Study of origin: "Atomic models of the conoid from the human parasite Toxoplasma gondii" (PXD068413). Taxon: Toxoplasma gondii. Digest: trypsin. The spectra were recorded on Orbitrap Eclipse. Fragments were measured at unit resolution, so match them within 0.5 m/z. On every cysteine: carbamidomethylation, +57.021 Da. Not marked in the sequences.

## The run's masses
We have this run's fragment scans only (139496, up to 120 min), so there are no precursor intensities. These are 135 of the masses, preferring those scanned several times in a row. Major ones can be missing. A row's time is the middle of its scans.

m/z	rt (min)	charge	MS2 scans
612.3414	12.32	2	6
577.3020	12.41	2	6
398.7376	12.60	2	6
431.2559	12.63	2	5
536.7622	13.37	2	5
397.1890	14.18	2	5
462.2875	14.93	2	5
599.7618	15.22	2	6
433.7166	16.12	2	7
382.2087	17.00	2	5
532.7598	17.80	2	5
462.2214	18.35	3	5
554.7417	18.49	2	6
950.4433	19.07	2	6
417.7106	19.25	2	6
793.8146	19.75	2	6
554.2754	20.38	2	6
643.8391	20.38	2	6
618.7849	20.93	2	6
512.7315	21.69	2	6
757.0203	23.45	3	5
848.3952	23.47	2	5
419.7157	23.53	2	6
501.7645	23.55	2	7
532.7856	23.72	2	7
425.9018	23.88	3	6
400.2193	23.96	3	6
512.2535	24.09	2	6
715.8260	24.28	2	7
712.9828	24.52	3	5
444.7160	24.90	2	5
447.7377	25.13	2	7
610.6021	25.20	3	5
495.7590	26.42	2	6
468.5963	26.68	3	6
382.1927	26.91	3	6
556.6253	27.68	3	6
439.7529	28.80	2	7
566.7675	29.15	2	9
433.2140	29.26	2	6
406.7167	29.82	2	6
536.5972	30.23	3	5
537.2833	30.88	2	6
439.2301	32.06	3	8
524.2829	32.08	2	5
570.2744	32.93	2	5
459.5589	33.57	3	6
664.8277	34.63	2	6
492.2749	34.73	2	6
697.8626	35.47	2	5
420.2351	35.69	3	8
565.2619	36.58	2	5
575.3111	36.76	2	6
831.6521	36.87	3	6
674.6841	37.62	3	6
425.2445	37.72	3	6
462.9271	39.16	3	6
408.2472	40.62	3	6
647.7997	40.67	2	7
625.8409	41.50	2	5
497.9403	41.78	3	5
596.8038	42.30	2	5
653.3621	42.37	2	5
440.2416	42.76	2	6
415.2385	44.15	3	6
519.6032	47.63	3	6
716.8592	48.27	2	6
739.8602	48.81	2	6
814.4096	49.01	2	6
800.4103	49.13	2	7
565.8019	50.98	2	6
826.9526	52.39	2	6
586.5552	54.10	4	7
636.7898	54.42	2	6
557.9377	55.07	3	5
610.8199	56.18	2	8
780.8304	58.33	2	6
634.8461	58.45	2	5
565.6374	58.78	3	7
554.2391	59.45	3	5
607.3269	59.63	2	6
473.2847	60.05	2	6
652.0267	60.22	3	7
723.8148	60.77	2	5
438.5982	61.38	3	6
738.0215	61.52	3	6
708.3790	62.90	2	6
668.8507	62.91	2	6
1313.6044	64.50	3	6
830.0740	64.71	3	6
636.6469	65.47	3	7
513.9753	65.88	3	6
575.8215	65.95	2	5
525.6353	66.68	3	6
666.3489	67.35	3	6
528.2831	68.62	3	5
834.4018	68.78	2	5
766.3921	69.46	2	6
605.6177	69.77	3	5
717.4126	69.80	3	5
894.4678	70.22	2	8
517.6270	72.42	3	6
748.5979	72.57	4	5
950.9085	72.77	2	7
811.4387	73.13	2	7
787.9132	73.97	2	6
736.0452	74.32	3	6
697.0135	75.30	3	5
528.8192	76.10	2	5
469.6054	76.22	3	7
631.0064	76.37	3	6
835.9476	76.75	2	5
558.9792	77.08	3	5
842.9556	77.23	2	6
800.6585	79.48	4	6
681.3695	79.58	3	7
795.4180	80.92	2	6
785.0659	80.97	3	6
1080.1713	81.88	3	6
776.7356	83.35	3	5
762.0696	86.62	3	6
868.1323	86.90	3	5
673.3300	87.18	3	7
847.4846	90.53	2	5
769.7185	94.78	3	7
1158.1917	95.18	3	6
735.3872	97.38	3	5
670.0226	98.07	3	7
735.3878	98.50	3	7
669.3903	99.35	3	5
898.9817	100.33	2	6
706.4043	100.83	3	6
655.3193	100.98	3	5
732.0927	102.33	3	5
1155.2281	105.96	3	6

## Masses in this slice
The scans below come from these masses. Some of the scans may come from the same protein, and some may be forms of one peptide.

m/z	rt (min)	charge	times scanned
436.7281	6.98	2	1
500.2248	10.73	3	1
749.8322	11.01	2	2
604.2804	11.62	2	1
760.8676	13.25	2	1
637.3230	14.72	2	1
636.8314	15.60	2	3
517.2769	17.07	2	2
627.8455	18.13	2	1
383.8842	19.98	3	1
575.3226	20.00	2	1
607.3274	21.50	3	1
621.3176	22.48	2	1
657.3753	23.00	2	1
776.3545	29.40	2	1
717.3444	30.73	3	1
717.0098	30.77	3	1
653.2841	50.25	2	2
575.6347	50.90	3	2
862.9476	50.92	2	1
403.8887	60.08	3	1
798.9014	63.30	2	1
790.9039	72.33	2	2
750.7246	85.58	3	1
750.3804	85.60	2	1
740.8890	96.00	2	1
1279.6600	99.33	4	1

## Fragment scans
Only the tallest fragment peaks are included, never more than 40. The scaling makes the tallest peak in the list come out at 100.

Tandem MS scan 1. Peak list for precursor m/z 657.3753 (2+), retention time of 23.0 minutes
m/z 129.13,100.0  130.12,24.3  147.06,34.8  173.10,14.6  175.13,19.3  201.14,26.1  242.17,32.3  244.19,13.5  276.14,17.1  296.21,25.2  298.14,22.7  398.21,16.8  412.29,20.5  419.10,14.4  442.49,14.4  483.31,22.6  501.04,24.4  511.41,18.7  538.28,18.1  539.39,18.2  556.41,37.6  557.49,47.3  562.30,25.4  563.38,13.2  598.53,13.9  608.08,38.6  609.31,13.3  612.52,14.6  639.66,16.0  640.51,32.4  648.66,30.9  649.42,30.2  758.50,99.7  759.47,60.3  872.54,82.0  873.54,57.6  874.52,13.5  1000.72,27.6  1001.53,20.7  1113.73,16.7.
Ion assignments: 129.13: y1-H2O; 758.50: y7; 872.54: y8; 759.47: y7 13C; 873.54: y8 13C; 557.49: y10²⁺; 608.08: y11²⁺; 556.41: b5; 147.06: y1; 648.66: parent-H2O²⁺; 1000.72: y9; 201.14: b2; 562.30: y5; 296.21: b3-H2O; 501.04: y9²⁺; 1001.53: y9 13C; 539.39: b5-NH3; 538.28: b5-H2O; 276.14: y2; 1113.73: y10; 173.10: a2; 442.49: b4
Best candidate: VTLKNPVTNAEK, near certain, 99%

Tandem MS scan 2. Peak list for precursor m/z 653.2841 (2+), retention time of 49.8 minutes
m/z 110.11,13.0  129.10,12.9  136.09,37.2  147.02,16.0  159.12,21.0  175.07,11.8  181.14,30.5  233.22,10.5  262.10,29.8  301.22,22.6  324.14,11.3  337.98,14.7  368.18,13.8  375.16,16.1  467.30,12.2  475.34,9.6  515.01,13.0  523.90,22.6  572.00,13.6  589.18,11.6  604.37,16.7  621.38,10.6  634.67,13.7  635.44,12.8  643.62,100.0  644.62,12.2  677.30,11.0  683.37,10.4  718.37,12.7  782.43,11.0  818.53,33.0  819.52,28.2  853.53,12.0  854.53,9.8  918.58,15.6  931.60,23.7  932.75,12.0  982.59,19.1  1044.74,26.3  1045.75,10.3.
Ion assignments: 982.59: y8; 572.00: y9²⁺; 853.53: y7; 175.07: y1; 324.14: b2; 782.43: y6; 683.37: y5
Best candidate: YCEAVM(+15.99)DFVR, near certain, 99%

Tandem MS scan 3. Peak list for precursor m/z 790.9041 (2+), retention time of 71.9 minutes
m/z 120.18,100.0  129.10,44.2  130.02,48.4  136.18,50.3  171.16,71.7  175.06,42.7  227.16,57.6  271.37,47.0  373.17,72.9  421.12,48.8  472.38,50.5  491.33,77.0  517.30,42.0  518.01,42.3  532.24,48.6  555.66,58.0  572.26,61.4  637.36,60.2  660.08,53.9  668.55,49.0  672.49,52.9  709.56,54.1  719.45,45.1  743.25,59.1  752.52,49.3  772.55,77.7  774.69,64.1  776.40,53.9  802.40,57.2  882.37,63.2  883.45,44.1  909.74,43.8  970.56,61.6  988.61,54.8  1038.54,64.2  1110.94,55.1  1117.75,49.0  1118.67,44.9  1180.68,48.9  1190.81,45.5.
Ion assignments: 120.18: imm. F; 491.33: y4; 171.16: b2; 882.37: y7; 555.66: y9²⁺; 472.38: b5; 1180.68: y10; 129.10: y1-H2O; 883.45: y7 13C
Best candidate: VAETAVQMFITQDK, very likely, 90%

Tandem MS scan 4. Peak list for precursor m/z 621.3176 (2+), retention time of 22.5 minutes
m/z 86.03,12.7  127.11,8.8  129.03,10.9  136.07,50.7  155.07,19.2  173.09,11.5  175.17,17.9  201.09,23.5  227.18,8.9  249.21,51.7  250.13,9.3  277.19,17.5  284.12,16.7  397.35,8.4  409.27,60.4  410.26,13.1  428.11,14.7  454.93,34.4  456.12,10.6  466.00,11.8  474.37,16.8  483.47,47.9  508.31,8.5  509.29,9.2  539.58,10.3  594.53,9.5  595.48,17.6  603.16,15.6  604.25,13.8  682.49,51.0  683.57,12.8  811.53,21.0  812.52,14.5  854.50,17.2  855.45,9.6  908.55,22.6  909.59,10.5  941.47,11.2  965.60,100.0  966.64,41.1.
Ion assignments: 965.60: y9; 409.27: y3; 249.21: a2; 682.49: y6; 483.47: y9²⁺; 966.64: y9 13C; 454.93: y8²⁺; 908.55: y8; 811.53: y7; 175.17: y1; 595.48: y5; 277.19: b2; 410.26: y3 13C; 683.57: y6 13C; 909.59: y8 13C; 508.31: y4
Best candidate: YLGPESSVPHR, near certain, 99%

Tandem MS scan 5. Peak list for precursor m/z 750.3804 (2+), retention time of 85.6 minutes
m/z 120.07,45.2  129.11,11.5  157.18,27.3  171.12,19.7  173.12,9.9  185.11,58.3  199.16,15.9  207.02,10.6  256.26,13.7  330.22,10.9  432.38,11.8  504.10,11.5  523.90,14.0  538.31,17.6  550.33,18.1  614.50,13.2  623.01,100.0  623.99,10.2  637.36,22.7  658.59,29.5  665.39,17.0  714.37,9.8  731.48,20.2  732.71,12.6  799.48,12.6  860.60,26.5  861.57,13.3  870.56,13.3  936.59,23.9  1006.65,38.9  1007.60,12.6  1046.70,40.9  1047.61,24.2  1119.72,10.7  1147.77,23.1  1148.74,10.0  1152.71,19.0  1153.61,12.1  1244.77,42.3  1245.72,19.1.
Ion assignments: 120.07: imm. F; 936.59: y7; 637.36: y5; 1152.71: y9; 538.31: y4; 1153.61: y9 13C; 129.11: y1-H2O; 330.22: b3-H2O; 173.12: a2
Best candidate: ISFSEWLVNNYK, very likely, 90%

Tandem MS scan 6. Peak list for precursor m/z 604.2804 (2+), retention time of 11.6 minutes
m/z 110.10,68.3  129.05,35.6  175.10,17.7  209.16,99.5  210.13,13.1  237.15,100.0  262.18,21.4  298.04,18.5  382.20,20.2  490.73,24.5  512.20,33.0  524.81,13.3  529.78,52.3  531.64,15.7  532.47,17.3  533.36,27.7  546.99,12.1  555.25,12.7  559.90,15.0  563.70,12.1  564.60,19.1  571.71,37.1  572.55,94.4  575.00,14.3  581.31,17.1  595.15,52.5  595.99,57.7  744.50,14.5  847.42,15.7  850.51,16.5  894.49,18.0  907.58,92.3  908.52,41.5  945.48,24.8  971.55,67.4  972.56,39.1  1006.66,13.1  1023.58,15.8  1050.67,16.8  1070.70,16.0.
Ion assignments: 237.15: b2; 209.16: a2; 971.55: y7; 595.15: parent-H2O²⁺; 972.56: y7 13C; 382.20: b3-H2O; 175.10: y1; 532.47: y4; 1070.70: y8
Best candidate: HVYM(+15.99)ETQQR, near certain, 99%

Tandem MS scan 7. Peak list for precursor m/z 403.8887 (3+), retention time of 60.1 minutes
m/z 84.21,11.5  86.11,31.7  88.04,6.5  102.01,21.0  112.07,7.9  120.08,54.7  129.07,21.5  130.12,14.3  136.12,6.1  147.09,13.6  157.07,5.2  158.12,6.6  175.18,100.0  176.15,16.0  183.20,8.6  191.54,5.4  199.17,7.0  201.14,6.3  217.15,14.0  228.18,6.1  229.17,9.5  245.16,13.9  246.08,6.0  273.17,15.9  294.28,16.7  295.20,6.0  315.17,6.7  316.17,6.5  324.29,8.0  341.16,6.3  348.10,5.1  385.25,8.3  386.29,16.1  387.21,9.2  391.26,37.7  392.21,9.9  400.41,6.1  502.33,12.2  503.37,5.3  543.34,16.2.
Ion assignments: 120.08: imm. F; 391.26: y3; 86.11: imm. L/I; 129.07: y1-H2O; 294.28: y2; 543.34: b5; 147.09: y1; 502.33: y4-H2O; 392.21: y3 13C; 315.17: b3; 158.12: b3²⁺; 228.18: b2
Best candidate: KVSIDFEPFK, very likely, 95%

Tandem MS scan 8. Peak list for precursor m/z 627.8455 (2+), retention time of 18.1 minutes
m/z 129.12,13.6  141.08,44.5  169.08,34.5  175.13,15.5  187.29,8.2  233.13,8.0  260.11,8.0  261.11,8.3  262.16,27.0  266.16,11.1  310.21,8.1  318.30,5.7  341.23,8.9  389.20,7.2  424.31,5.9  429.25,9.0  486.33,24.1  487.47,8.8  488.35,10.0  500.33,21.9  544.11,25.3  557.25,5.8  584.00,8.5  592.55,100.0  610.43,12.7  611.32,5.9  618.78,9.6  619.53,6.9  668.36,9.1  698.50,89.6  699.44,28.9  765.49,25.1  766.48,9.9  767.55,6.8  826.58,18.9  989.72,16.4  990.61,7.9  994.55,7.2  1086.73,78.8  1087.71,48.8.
Ion assignments: 592.55: y10²⁺; 698.50: y6; 1086.73: y9; 1087.71: y9 13C; 141.08: a2; 169.08: b2; 699.44: y6 13C; 262.16: y2; 544.11: y9²⁺; 486.33: y8-H2O²⁺; 826.58: y7; 989.72: y8; 175.13: y1; 266.16: b3; 488.35: y4; 618.78: parent-H2O²⁺; 429.25: b4; 990.61: y8 13C; 557.25: b5
Best candidate: APPYKPIPESR, near certain, 99%

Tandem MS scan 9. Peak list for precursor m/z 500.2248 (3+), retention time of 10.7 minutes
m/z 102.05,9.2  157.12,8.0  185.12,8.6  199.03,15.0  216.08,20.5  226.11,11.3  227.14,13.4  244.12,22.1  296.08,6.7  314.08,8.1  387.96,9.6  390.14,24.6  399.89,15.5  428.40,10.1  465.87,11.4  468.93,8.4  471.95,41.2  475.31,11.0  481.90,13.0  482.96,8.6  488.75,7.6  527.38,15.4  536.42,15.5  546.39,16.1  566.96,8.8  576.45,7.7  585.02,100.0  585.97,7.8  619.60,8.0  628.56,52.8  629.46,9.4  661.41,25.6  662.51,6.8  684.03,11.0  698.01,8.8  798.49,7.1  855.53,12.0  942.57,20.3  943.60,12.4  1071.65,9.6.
Ion assignments: 585.02: y11²⁺; 628.56: y12²⁺; 471.95: y9²⁺; 661.41: y6; 244.12: b2; 942.57: y9; 546.39: y5; 399.89: y7²⁺; 536.42: y10²⁺; 527.38: y10-H2O²⁺; 227.14: b2-NH3; 943.60: y9 13C; 855.53: y8; 226.11: b2-H2O; 475.31: y4; 684.03: y13-H2O²⁺; 428.40: y8²⁺ or b4; 1071.65: y10; 619.60: y12-H2O²⁺; 798.49: y7; 662.51: y6 13C
Best candidate: NESPESGHDATAQR, near certain, 99%

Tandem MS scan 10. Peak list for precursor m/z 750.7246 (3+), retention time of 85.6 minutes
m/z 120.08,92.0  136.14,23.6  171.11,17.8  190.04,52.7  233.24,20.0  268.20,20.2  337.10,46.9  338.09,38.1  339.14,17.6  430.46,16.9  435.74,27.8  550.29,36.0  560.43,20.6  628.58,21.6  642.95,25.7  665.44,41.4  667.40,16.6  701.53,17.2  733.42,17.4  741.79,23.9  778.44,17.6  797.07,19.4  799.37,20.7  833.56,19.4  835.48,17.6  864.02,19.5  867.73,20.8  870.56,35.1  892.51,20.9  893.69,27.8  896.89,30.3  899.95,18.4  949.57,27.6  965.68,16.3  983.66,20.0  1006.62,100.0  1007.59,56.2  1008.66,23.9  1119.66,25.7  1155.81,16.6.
Ion assignments: -
Best candidate: unassigned

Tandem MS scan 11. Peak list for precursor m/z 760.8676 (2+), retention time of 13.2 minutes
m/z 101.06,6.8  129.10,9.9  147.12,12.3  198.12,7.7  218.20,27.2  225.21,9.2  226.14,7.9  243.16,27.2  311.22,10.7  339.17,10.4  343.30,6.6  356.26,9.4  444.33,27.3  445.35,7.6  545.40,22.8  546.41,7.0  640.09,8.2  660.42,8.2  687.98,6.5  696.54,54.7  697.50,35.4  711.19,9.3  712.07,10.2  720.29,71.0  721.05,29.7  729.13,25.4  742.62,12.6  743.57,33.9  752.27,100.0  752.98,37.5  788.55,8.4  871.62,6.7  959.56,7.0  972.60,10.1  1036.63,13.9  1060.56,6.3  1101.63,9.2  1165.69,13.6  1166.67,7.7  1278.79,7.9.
Ion assignments: 752.27: parent-H2O²⁺; 444.33: y4; 243.16: b2; 218.20: y2; 545.40: y5; 1036.63: y9; 1165.69: y10; 147.12: y1; 339.17: b3-NH3; 129.10: y1-H2O; 356.26: b3; 225.21: b2-H2O; 788.55: y7; 640.09: y11²⁺; 660.42: y6; 1278.79: y11; 1166.67: y10 13C; 445.35: y4 13C; 546.41: y5 13C; 959.56: b8-NH3; 101.06: a1; 1060.56: b9-NH3
Best candidate: QNIETM(+15.99)KDTPEAK, near certain, 99%

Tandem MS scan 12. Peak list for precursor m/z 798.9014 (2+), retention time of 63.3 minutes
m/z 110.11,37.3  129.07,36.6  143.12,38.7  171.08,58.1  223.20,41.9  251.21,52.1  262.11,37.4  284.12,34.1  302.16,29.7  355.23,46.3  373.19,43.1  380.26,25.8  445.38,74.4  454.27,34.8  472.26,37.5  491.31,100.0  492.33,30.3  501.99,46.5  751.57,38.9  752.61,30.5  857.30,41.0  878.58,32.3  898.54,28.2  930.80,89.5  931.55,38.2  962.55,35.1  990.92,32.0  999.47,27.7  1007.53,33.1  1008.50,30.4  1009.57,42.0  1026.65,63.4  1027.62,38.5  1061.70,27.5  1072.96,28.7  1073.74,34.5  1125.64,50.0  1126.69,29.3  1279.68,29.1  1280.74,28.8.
Against scan 3, this peptide measures about 15.99 Da heavier. Shared peaks include scan 3's b2, b5 and y4. Shifted by that mass: scan 3's y7 to 898.54.
Ion assignments: 491.31: y4; 1026.65: y8; 171.08: b2; 1125.64: y9; 751.57: y6; 143.12: a2; 1027.62: y8 13C; 472.26: b5; 262.11: y2; 129.07: y1-H2O; 454.27: b5-H2O; 492.33: y4 13C; 1126.69: y9 13C; 1279.68: y11-H2O; 1280.74: y11-H2O 13C; 898.54: y7
Best candidate: VAETAVQM(+15.99)FITQDK, near certain, 99%

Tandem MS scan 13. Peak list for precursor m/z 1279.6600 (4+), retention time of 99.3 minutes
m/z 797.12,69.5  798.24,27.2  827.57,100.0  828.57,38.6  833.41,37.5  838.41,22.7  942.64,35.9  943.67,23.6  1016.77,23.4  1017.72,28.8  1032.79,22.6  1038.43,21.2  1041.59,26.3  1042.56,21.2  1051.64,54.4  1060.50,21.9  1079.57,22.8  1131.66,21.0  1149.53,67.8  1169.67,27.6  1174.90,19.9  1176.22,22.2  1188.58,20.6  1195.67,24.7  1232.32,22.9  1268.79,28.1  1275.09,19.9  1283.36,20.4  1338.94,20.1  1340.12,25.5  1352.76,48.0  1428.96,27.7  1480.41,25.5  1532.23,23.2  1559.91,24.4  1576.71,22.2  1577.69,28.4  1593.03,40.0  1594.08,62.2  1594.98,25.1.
Ion assignments: -
Best candidate: no reliable match

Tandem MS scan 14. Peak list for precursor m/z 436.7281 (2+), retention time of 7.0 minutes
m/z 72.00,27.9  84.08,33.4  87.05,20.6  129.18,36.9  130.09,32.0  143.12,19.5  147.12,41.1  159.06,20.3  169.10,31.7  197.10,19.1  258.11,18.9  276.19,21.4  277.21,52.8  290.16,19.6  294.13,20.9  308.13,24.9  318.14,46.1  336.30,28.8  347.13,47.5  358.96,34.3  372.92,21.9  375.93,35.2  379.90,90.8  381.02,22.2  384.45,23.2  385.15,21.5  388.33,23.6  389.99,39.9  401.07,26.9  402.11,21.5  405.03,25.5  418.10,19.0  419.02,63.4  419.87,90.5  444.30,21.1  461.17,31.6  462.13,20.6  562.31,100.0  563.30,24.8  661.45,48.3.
Relative to scan 1, the neutral mass is about 441.29 Da lighter. The peaks in common include scan 1's y1, y2 and y5.
Ion assignments: 562.31: y5; 379.90: y7²⁺; 661.45: y6; 347.13: y3; 147.12: y1; 129.18: y1-H2O; 461.17: y4; 72.00: imm. V; 563.30: y5 13C; 276.19: y2; 444.30: y4-NH3; 294.13: b3-NH3; 87.05: a1; 258.11: y2-H2O
Best candidate: NPVTNAEK, near certain, 99%

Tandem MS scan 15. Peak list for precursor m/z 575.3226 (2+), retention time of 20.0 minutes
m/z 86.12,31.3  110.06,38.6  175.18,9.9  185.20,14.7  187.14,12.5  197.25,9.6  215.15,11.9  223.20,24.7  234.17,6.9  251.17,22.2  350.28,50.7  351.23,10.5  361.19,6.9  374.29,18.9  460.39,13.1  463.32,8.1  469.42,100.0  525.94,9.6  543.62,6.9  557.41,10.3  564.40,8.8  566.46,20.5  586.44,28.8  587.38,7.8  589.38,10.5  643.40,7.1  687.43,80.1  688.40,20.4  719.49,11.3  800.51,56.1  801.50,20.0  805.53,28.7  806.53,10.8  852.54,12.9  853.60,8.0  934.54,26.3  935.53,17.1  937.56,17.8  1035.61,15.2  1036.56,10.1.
Ion assignments: 469.42: y8²⁺; 687.43: y6; 800.51: y7; 350.28: b3; 110.06: imm. H; 86.12: imm. L/I; 586.44: y5; 566.46: parent-H2O²⁺; 688.40: y6 13C; 801.50: y7 13C; 374.29: y3; 937.56: y8; 185.20: a2; 460.39: y8-H2O²⁺; 351.23: b3 13C; 175.18: y1; 525.94: y9²⁺; 564.40: b5; 463.32: b4; 587.38: y5 13C; 643.40: b6-H2O
Best candidate: VIHITPDQAR, near certain, 99%

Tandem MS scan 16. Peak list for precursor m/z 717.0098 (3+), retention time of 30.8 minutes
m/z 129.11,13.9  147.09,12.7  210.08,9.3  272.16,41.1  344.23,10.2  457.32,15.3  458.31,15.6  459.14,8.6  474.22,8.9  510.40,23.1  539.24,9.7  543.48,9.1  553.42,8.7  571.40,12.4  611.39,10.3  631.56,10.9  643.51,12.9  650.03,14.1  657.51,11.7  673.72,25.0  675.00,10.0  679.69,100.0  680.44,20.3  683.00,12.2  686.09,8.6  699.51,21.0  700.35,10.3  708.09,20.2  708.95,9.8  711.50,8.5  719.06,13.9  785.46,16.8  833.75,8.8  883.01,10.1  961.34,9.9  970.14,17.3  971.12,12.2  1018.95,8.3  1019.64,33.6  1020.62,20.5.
Ion assignments: 679.69: y19³⁺; 272.16: y2; 1019.64: y9; 510.40: y9²⁺; 1020.62: y9 13C; 970.14: y18²⁺; 785.46: y7; 683.00: b13²⁺; 657.51: y6; 675.00: y12²⁺; 833.75: y15²⁺; 1018.95: y19²⁺
Best candidate: LPGSETSEESLPHQQGAEPR, very likely, 90%

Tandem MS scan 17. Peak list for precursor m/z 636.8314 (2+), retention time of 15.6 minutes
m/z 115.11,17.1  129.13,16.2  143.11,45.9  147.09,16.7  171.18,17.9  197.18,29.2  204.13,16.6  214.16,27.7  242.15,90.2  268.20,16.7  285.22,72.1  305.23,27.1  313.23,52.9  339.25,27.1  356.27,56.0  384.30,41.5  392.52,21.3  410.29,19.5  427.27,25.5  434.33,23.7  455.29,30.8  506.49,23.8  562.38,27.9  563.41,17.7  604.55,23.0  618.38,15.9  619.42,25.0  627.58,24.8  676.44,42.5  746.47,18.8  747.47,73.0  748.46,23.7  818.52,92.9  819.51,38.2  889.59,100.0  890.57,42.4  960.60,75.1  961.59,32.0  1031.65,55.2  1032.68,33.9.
Ion assignments: 889.59: y10; 818.52: y9; 242.15: b3; 960.60: y11; 747.47: y8; 356.27: a5; 1031.65: y12; 313.23: b4; 143.11: b2; 676.44: y7; 890.57: y10 13C; 384.30: b5; 819.51: y9 13C; 1032.68: y12 13C; 961.59: y11 13C; 455.29: b6; 562.38: y6; 214.16: a3; 305.23: y3; 427.27: a6; 748.46: y8 13C; 434.33: y4; 115.11: a2; 147.09: y1; 204.13: y2; 129.13: y1-H2O
Best candidate: AAVAAAAANGAETGK, near certain, 99%

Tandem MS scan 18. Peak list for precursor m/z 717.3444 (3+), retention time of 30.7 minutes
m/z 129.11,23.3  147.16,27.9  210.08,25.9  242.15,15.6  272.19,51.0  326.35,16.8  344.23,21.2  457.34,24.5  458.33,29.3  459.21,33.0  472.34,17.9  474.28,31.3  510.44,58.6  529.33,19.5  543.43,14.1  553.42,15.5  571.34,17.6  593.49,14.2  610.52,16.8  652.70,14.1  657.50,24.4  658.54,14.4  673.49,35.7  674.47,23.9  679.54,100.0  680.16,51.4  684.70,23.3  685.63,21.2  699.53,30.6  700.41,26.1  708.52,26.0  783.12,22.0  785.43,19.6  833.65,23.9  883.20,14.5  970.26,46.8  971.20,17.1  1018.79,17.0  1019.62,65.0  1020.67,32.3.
Ion assignments: 679.54: y19³⁺; 1019.62: y9; 510.44: y9²⁺; 272.19: y2; 970.26: y18²⁺; 1020.67: y9 13C; 657.50: y6; 833.65: y15²⁺; 783.12: y14²⁺; 785.43: y7; 529.33: y5; 472.34: y4; 1018.79: y19²⁺; 610.52: y11²⁺
Best candidate: LPGSETSEESLPHQQGAEPR at M+1, near certain, 99%

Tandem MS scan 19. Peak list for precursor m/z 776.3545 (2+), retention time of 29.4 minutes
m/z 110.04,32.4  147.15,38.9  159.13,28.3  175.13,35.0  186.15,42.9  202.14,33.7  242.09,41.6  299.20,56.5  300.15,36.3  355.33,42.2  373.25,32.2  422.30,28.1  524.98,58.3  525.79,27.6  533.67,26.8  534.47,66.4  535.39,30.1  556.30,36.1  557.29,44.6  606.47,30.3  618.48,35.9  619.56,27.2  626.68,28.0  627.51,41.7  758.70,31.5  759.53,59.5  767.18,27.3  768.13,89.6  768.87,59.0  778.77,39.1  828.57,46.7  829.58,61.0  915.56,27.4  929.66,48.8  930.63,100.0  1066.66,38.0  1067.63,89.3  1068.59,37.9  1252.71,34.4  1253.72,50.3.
Ion assignments: 557.29: y5; 147.15: y1; 1252.71: y11; 373.25: y3; 159.13: a2; 626.68: y11²⁺; 767.18: parent-H2O²⁺
Best candidate: VSLEATM(+15.99)CSPSPEK, very likely, 90%

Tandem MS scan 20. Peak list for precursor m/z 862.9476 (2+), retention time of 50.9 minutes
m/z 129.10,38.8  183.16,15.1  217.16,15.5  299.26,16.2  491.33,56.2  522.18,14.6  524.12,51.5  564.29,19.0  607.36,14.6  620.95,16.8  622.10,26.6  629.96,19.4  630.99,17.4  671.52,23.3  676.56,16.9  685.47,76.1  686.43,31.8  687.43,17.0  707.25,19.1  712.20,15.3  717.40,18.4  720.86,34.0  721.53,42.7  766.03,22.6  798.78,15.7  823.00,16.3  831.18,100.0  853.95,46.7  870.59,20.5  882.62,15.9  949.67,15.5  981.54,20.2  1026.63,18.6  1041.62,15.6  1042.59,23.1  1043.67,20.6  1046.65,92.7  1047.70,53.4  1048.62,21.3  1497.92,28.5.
Compared with scan 12, this peptide measures about 128.09 Da heavier. Recurring here: scan 12's y4 and y8. Shifted by that mass: scan 12's b2 to 299.26 (b3 here).
Ion assignments: 491.33: y4; 853.95: parent-H2O²⁺; 129.10: y1-H2O; 1497.92: y13; 671.52: a7; 1026.63: y8; 299.26: b3
Best candidate: KVAETAVQM(+15.99)FITQDK, very likely, 90%

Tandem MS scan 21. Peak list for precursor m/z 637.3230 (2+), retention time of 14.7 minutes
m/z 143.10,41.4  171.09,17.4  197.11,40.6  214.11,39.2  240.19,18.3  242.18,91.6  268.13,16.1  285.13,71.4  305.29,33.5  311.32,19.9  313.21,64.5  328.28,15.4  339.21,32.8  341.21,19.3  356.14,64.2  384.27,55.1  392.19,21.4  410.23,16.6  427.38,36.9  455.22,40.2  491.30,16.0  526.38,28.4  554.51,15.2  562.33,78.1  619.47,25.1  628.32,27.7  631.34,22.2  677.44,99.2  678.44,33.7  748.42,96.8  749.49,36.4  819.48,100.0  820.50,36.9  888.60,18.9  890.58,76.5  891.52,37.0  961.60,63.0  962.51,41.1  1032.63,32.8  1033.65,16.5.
Relative to scan 17, the neutral mass is about 0.98 Da heavier. The peaks in common include scan 17's b2, b3, b4, b5, b6, y3 and y6.
Ion assignments: 819.48: y9; 677.44: y7; 748.42: y8; 242.18: b3; 562.33: y6; 890.58: y10; 313.21: b4; 961.60: y11; 384.27: b5; 143.10: b2; 962.51: y11 13C; 455.22: b6; 214.11: a3; 891.52: y10 13C; 427.38: a6; 820.50: y9 13C; 749.49: y8 13C; 678.44: y7 13C; 305.29: y3; 1032.63: y12; 339.21: y7²⁺; 526.38: b7; 628.32: parent-H2O²⁺; 410.23: y9²⁺; 1033.65: y12 13C
Best candidate: AAVAAAAAN(+0.98)GAETGK, near certain, 98%

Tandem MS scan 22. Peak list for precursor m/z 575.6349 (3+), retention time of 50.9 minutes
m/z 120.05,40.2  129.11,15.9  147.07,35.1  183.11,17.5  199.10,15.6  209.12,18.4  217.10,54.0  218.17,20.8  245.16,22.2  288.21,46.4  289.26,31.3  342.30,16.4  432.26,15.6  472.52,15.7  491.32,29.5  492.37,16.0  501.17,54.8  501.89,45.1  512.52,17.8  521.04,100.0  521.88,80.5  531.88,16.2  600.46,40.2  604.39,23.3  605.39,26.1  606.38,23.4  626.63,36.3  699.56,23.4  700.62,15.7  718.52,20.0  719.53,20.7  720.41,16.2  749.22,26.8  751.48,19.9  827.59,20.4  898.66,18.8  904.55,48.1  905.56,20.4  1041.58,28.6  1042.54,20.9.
Relative to scan 12, the neutral mass is about 128.09 Da heavier. Recurring here: scan 12's y4, y6 and y7. Moved by the same mass: that scan's b5 to 600.46 (b6 here).
Ion assignments: 120.05: imm. F; 600.46: b6; 147.07: y1; 491.32: y4; 699.56: b7; 604.39: y5; 245.16: y2-NH3; 827.59: b8; 751.48: y6; 898.66: y7; 129.11: y1-H2O
Best candidate: KVAETAVQM(+15.99)FITQDK, near certain, 99%

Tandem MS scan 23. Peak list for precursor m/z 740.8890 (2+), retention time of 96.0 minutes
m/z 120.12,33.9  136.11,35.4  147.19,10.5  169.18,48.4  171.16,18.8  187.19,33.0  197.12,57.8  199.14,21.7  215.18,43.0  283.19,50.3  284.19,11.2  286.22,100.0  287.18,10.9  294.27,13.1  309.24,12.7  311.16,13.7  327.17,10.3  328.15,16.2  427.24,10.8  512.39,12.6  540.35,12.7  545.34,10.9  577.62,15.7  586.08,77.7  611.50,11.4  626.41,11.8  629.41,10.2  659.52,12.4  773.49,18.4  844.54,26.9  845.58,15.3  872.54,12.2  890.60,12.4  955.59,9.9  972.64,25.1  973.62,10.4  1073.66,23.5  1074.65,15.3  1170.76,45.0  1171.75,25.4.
Ion assignments: 286.22: y3; 197.12: b2-H2O; 215.18: b2; 120.12: imm. F; 187.19: a2; 171.16: y2-H2O; 328.15: b3; 540.35: b5-H2O; 890.60: b9; 872.54: b9-H2O; 611.50: b6-H2O; 629.41: b6
Best candidate: TIITEAGGFFGTPVA, very likely, 90%

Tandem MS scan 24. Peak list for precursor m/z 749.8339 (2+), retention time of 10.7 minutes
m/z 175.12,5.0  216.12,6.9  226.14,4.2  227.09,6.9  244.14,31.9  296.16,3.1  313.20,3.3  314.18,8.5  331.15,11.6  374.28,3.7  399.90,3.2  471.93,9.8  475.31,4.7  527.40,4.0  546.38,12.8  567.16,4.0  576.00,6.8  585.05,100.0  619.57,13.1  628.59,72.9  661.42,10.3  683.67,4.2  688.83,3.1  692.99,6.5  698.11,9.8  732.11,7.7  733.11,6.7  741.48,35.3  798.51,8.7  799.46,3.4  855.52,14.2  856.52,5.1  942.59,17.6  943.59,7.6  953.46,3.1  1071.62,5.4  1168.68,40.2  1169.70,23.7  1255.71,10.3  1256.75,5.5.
Same neutral mass as scan 9, at another charge and at about the same time. Shared peaks include scan 9's y7, y7²⁺, y8, y9, y9²⁺, y10, y11²⁺ and y12²⁺.
Ion assignments: 585.05: y11²⁺; 628.59: y12²⁺; 1168.68: y11; 244.14: b2; 1169.70: y11 13C; 942.59: y9; 855.52: y8; 619.57: y12-H2O²⁺; 546.38: y5; 331.15: b3; 661.42: y6; 1255.71: y12; 471.93: y9²⁺; 798.51: y7; 314.18: b3-NH3; 943.59: y9 13C; 227.09: b2-NH3; 216.12: a2; 576.00: y11-H2O²⁺; 692.99: y13²⁺; 1256.75: y12 13C; 1071.62: y10; 856.52: y8 13C; 175.12: y1; 475.31: y4; 226.14: b2-H2O; 527.40: y10-H2O²⁺; 374.28: y3; 799.46: y7 13C; 313.20: b3-H2O; 399.90: y7²⁺; 953.46: b9
Best candidate: NESPESGHDATAQR, very likely, 90%

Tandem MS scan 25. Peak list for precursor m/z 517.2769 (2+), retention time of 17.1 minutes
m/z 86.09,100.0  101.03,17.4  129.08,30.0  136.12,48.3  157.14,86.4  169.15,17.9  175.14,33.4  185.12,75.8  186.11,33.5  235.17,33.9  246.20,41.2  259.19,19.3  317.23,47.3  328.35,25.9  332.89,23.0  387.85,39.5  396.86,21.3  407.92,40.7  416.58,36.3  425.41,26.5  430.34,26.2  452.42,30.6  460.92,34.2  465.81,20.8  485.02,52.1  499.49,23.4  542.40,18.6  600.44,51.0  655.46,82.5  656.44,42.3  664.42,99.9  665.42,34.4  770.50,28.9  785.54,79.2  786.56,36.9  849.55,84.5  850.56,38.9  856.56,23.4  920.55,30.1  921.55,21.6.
Ion assignments: 664.42: y6; 157.14: a2; 849.55: y8; 185.12: b2; 317.23: y3; 246.20: y2; 850.56: y8 13C; 665.42: y6 13C; 460.92: y9²⁺; 175.14: y1; 920.55: y9; 770.50: b8-H2O; 425.41: y8²⁺; 430.34: y4; 332.89: y6²⁺; 921.55: y9 13C; 396.86: y7²⁺; 259.19: y5²⁺
Best candidate: LAGQM(+15.99)SLAAR, near certain, 99%

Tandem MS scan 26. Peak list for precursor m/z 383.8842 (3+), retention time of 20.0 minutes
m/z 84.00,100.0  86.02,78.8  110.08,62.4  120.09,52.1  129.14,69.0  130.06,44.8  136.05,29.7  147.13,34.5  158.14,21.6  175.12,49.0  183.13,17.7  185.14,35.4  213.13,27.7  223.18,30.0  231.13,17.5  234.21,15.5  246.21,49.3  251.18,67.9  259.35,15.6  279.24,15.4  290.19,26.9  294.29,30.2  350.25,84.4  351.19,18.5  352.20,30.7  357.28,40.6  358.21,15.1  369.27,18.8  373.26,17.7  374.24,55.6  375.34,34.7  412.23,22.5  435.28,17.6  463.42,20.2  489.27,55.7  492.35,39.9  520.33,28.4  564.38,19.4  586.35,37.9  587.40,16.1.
The same neutral mass as scan 15, in a different charge state and at about the same time. Shared peaks include scan 15's b3, b4, b5, y1, y3 and y5.
Ion assignments: 350.25: b3; 86.02: imm. L/I; 110.08: imm. H; 489.27: y4; 374.24: y3; 246.21: y2; 175.12: y1; 586.35: y5; 185.14: a2; 213.13: b2; 158.14: y1-NH3; 463.42: b4; 564.38: b5; 351.19: b3 13C; 587.40: y5 13C
Best candidate: VIHITPDQAR, near certain, 99%

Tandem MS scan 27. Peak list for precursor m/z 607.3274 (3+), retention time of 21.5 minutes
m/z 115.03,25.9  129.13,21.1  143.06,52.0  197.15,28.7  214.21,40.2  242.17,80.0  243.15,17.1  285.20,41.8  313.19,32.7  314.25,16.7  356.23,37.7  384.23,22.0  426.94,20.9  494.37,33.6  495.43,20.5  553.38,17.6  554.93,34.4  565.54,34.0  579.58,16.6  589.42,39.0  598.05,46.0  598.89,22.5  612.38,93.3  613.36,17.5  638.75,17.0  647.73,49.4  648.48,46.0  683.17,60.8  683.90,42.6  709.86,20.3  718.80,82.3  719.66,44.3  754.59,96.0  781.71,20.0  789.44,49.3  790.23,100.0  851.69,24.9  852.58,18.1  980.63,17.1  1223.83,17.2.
Against scan 21, this peptide measures about 546.33 Da heavier. Recurring here: scan 21's b2, b3, b4 and b5. Moved by the same mass, divided by the ion's charge: that scan's y3 to 851.69 (y8 here), y7 to 1223.83 (y12 here), y7²⁺ to 612.38 (y12²⁺ here), y9²⁺ to 683.17 (y14²⁺ here).
Ion assignments: 790.23: y17²⁺; 754.59: y16²⁺; 612.38: y12²⁺; 718.80: y15²⁺; 242.17: b3; 683.17: y14²⁺; 143.06: b2; 647.73: y13²⁺; 214.21: a3; 554.93: y11²⁺; 565.54: y5; 494.37: y4; 313.19: b4; 115.03: a2; 851.69: y8; 384.23: b5; 129.13: y1-H2O; 709.86: y15-H2O²⁺; 1223.83: y12; 980.63: y9
Best candidate: AAVAAAAAN(+0.98)GAETGKAPHLK, very likely, 95%

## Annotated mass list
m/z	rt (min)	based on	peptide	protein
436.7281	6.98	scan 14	NPVTNAEK	Eukaryotic peptide chain release factor subunit 1 (A0A125YSN1)
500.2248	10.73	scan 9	NESPESGHDATAQR	Immune mapped protein 2 N-terminal domain-containing protein (A0A7J6K4T9)
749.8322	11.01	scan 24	NESPESGHDATAQR	Immune mapped protein 2 N-terminal domain-containing protein (A0A7J6K4T9)
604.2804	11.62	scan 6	HVYM(+15.99)ETQQR	ACAT1
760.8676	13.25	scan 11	QNIETM(+15.99)KDTPEAK	Immune mapped protein 2 N-terminal domain-containing protein (A0A7J6K4T9)
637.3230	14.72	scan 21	AAVAAAAAN(+0.98)GAETGK	Immune mapped protein 2 N-terminal domain-containing protein (A0A7J6K4T9)
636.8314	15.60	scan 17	AAVAAAAANGAETGK	Immune mapped protein 2 N-terminal domain-containing protein (A0A7J6K4T9)
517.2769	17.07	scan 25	LAGQM(+15.99)SLAAR	Immune mapped protein 2 N-terminal domain-containing protein (A0A7J6K4T9)
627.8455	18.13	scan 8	APPYKPIPESR	Immune mapped protein 2 N-terminal domain-containing protein (A0A7J6K4T9)
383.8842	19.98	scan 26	VIHITPDQAR	Eukaryotic peptide chain release factor subunit 1 (A0A125YSN1)
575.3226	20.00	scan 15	VIHITPDQAR	Eukaryotic peptide chain release factor subunit 1 (A0A125YSN1)
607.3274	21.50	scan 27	AAVAAAAAN(+0.98)GAETGKAPHLK	Immune mapped protein 2 N-terminal domain-containing protein (A0A7J6K4T9)
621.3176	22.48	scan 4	YLGPESSVPHR	Immune mapped protein 2 N-terminal domain-containing protein (A0A7J6K4T9)
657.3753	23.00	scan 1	VTLKNPVTNAEK	Eukaryotic peptide chain release factor subunit 1 (A0A125YSN1)
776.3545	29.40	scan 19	VSLEATM(+15.99)CSPSPEK	ACAT1
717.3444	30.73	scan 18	LPGSETSEESLPHQQGAEPR at M+1	ACAT1
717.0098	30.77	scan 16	LPGSETSEESLPHQQGAEPR	ACAT1
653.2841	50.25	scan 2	YCEAVM(+15.99)DFVR	Immune mapped protein 2 N-terminal domain-containing protein (A0A7J6K4T9)
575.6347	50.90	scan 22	KVAETAVQM(+15.99)FITQDK	Eukaryotic peptide chain release factor subunit 1 (A0A125YSN1)
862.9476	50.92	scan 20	KVAETAVQM(+15.99)FITQDK	Eukaryotic peptide chain release factor subunit 1 (A0A125YSN1)
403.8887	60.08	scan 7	KVSIDFEPFK	Eukaryotic peptide chain release factor subunit 1 (A0A125YSN1)
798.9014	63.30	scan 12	VAETAVQM(+15.99)FITQDK	Eukaryotic peptide chain release factor subunit 1 (A0A125YSN1)
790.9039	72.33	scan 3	VAETAVQMFITQDK	Eukaryotic peptide chain release factor subunit 1 (A0A125YSN1)
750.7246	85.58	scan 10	unlabelled	-
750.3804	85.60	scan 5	ISFSEWLVNNYK	Eukaryotic peptide chain release factor subunit 1 (A0A125YSN1)
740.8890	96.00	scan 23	TIITEAGGFFGTPVA	Immune mapped protein 2 N-terminal domain-containing protein (A0A7J6K4T9)
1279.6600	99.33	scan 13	unlabelled	-

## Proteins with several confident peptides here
- Scans 1, 3, 5, 7, 12, 14, 15, 20, 22 and 26: 7 peptides of Eukaryotic peptide chain release factor subunit 1 (TGME49_304710, A0A125YSN1). These scans cover residues 492-501, 587-601, 714-735 and 753-764 of its 814 residues.
- Scans 2, 4, 8, 9, 11, 17, 21, 23, 24, 25 and 27: 9 peptides of Immune mapped protein 2 N-terminal domain-containing protein (TGRH88_076410, A0A7J6K4T9). These scans cover residues 36-65, 114-124, 136-148, 151-160, 238-251, 257-267 and 300-314 of its 314 residues.
- Scans 6, 16, 18 and 19: 3 peptides of Acyl-CoA:cholesterol acyltransferase alpha (ACAT1, Q6Q324). These scans cover residues 111-144 and 542-550 of its 650 residues.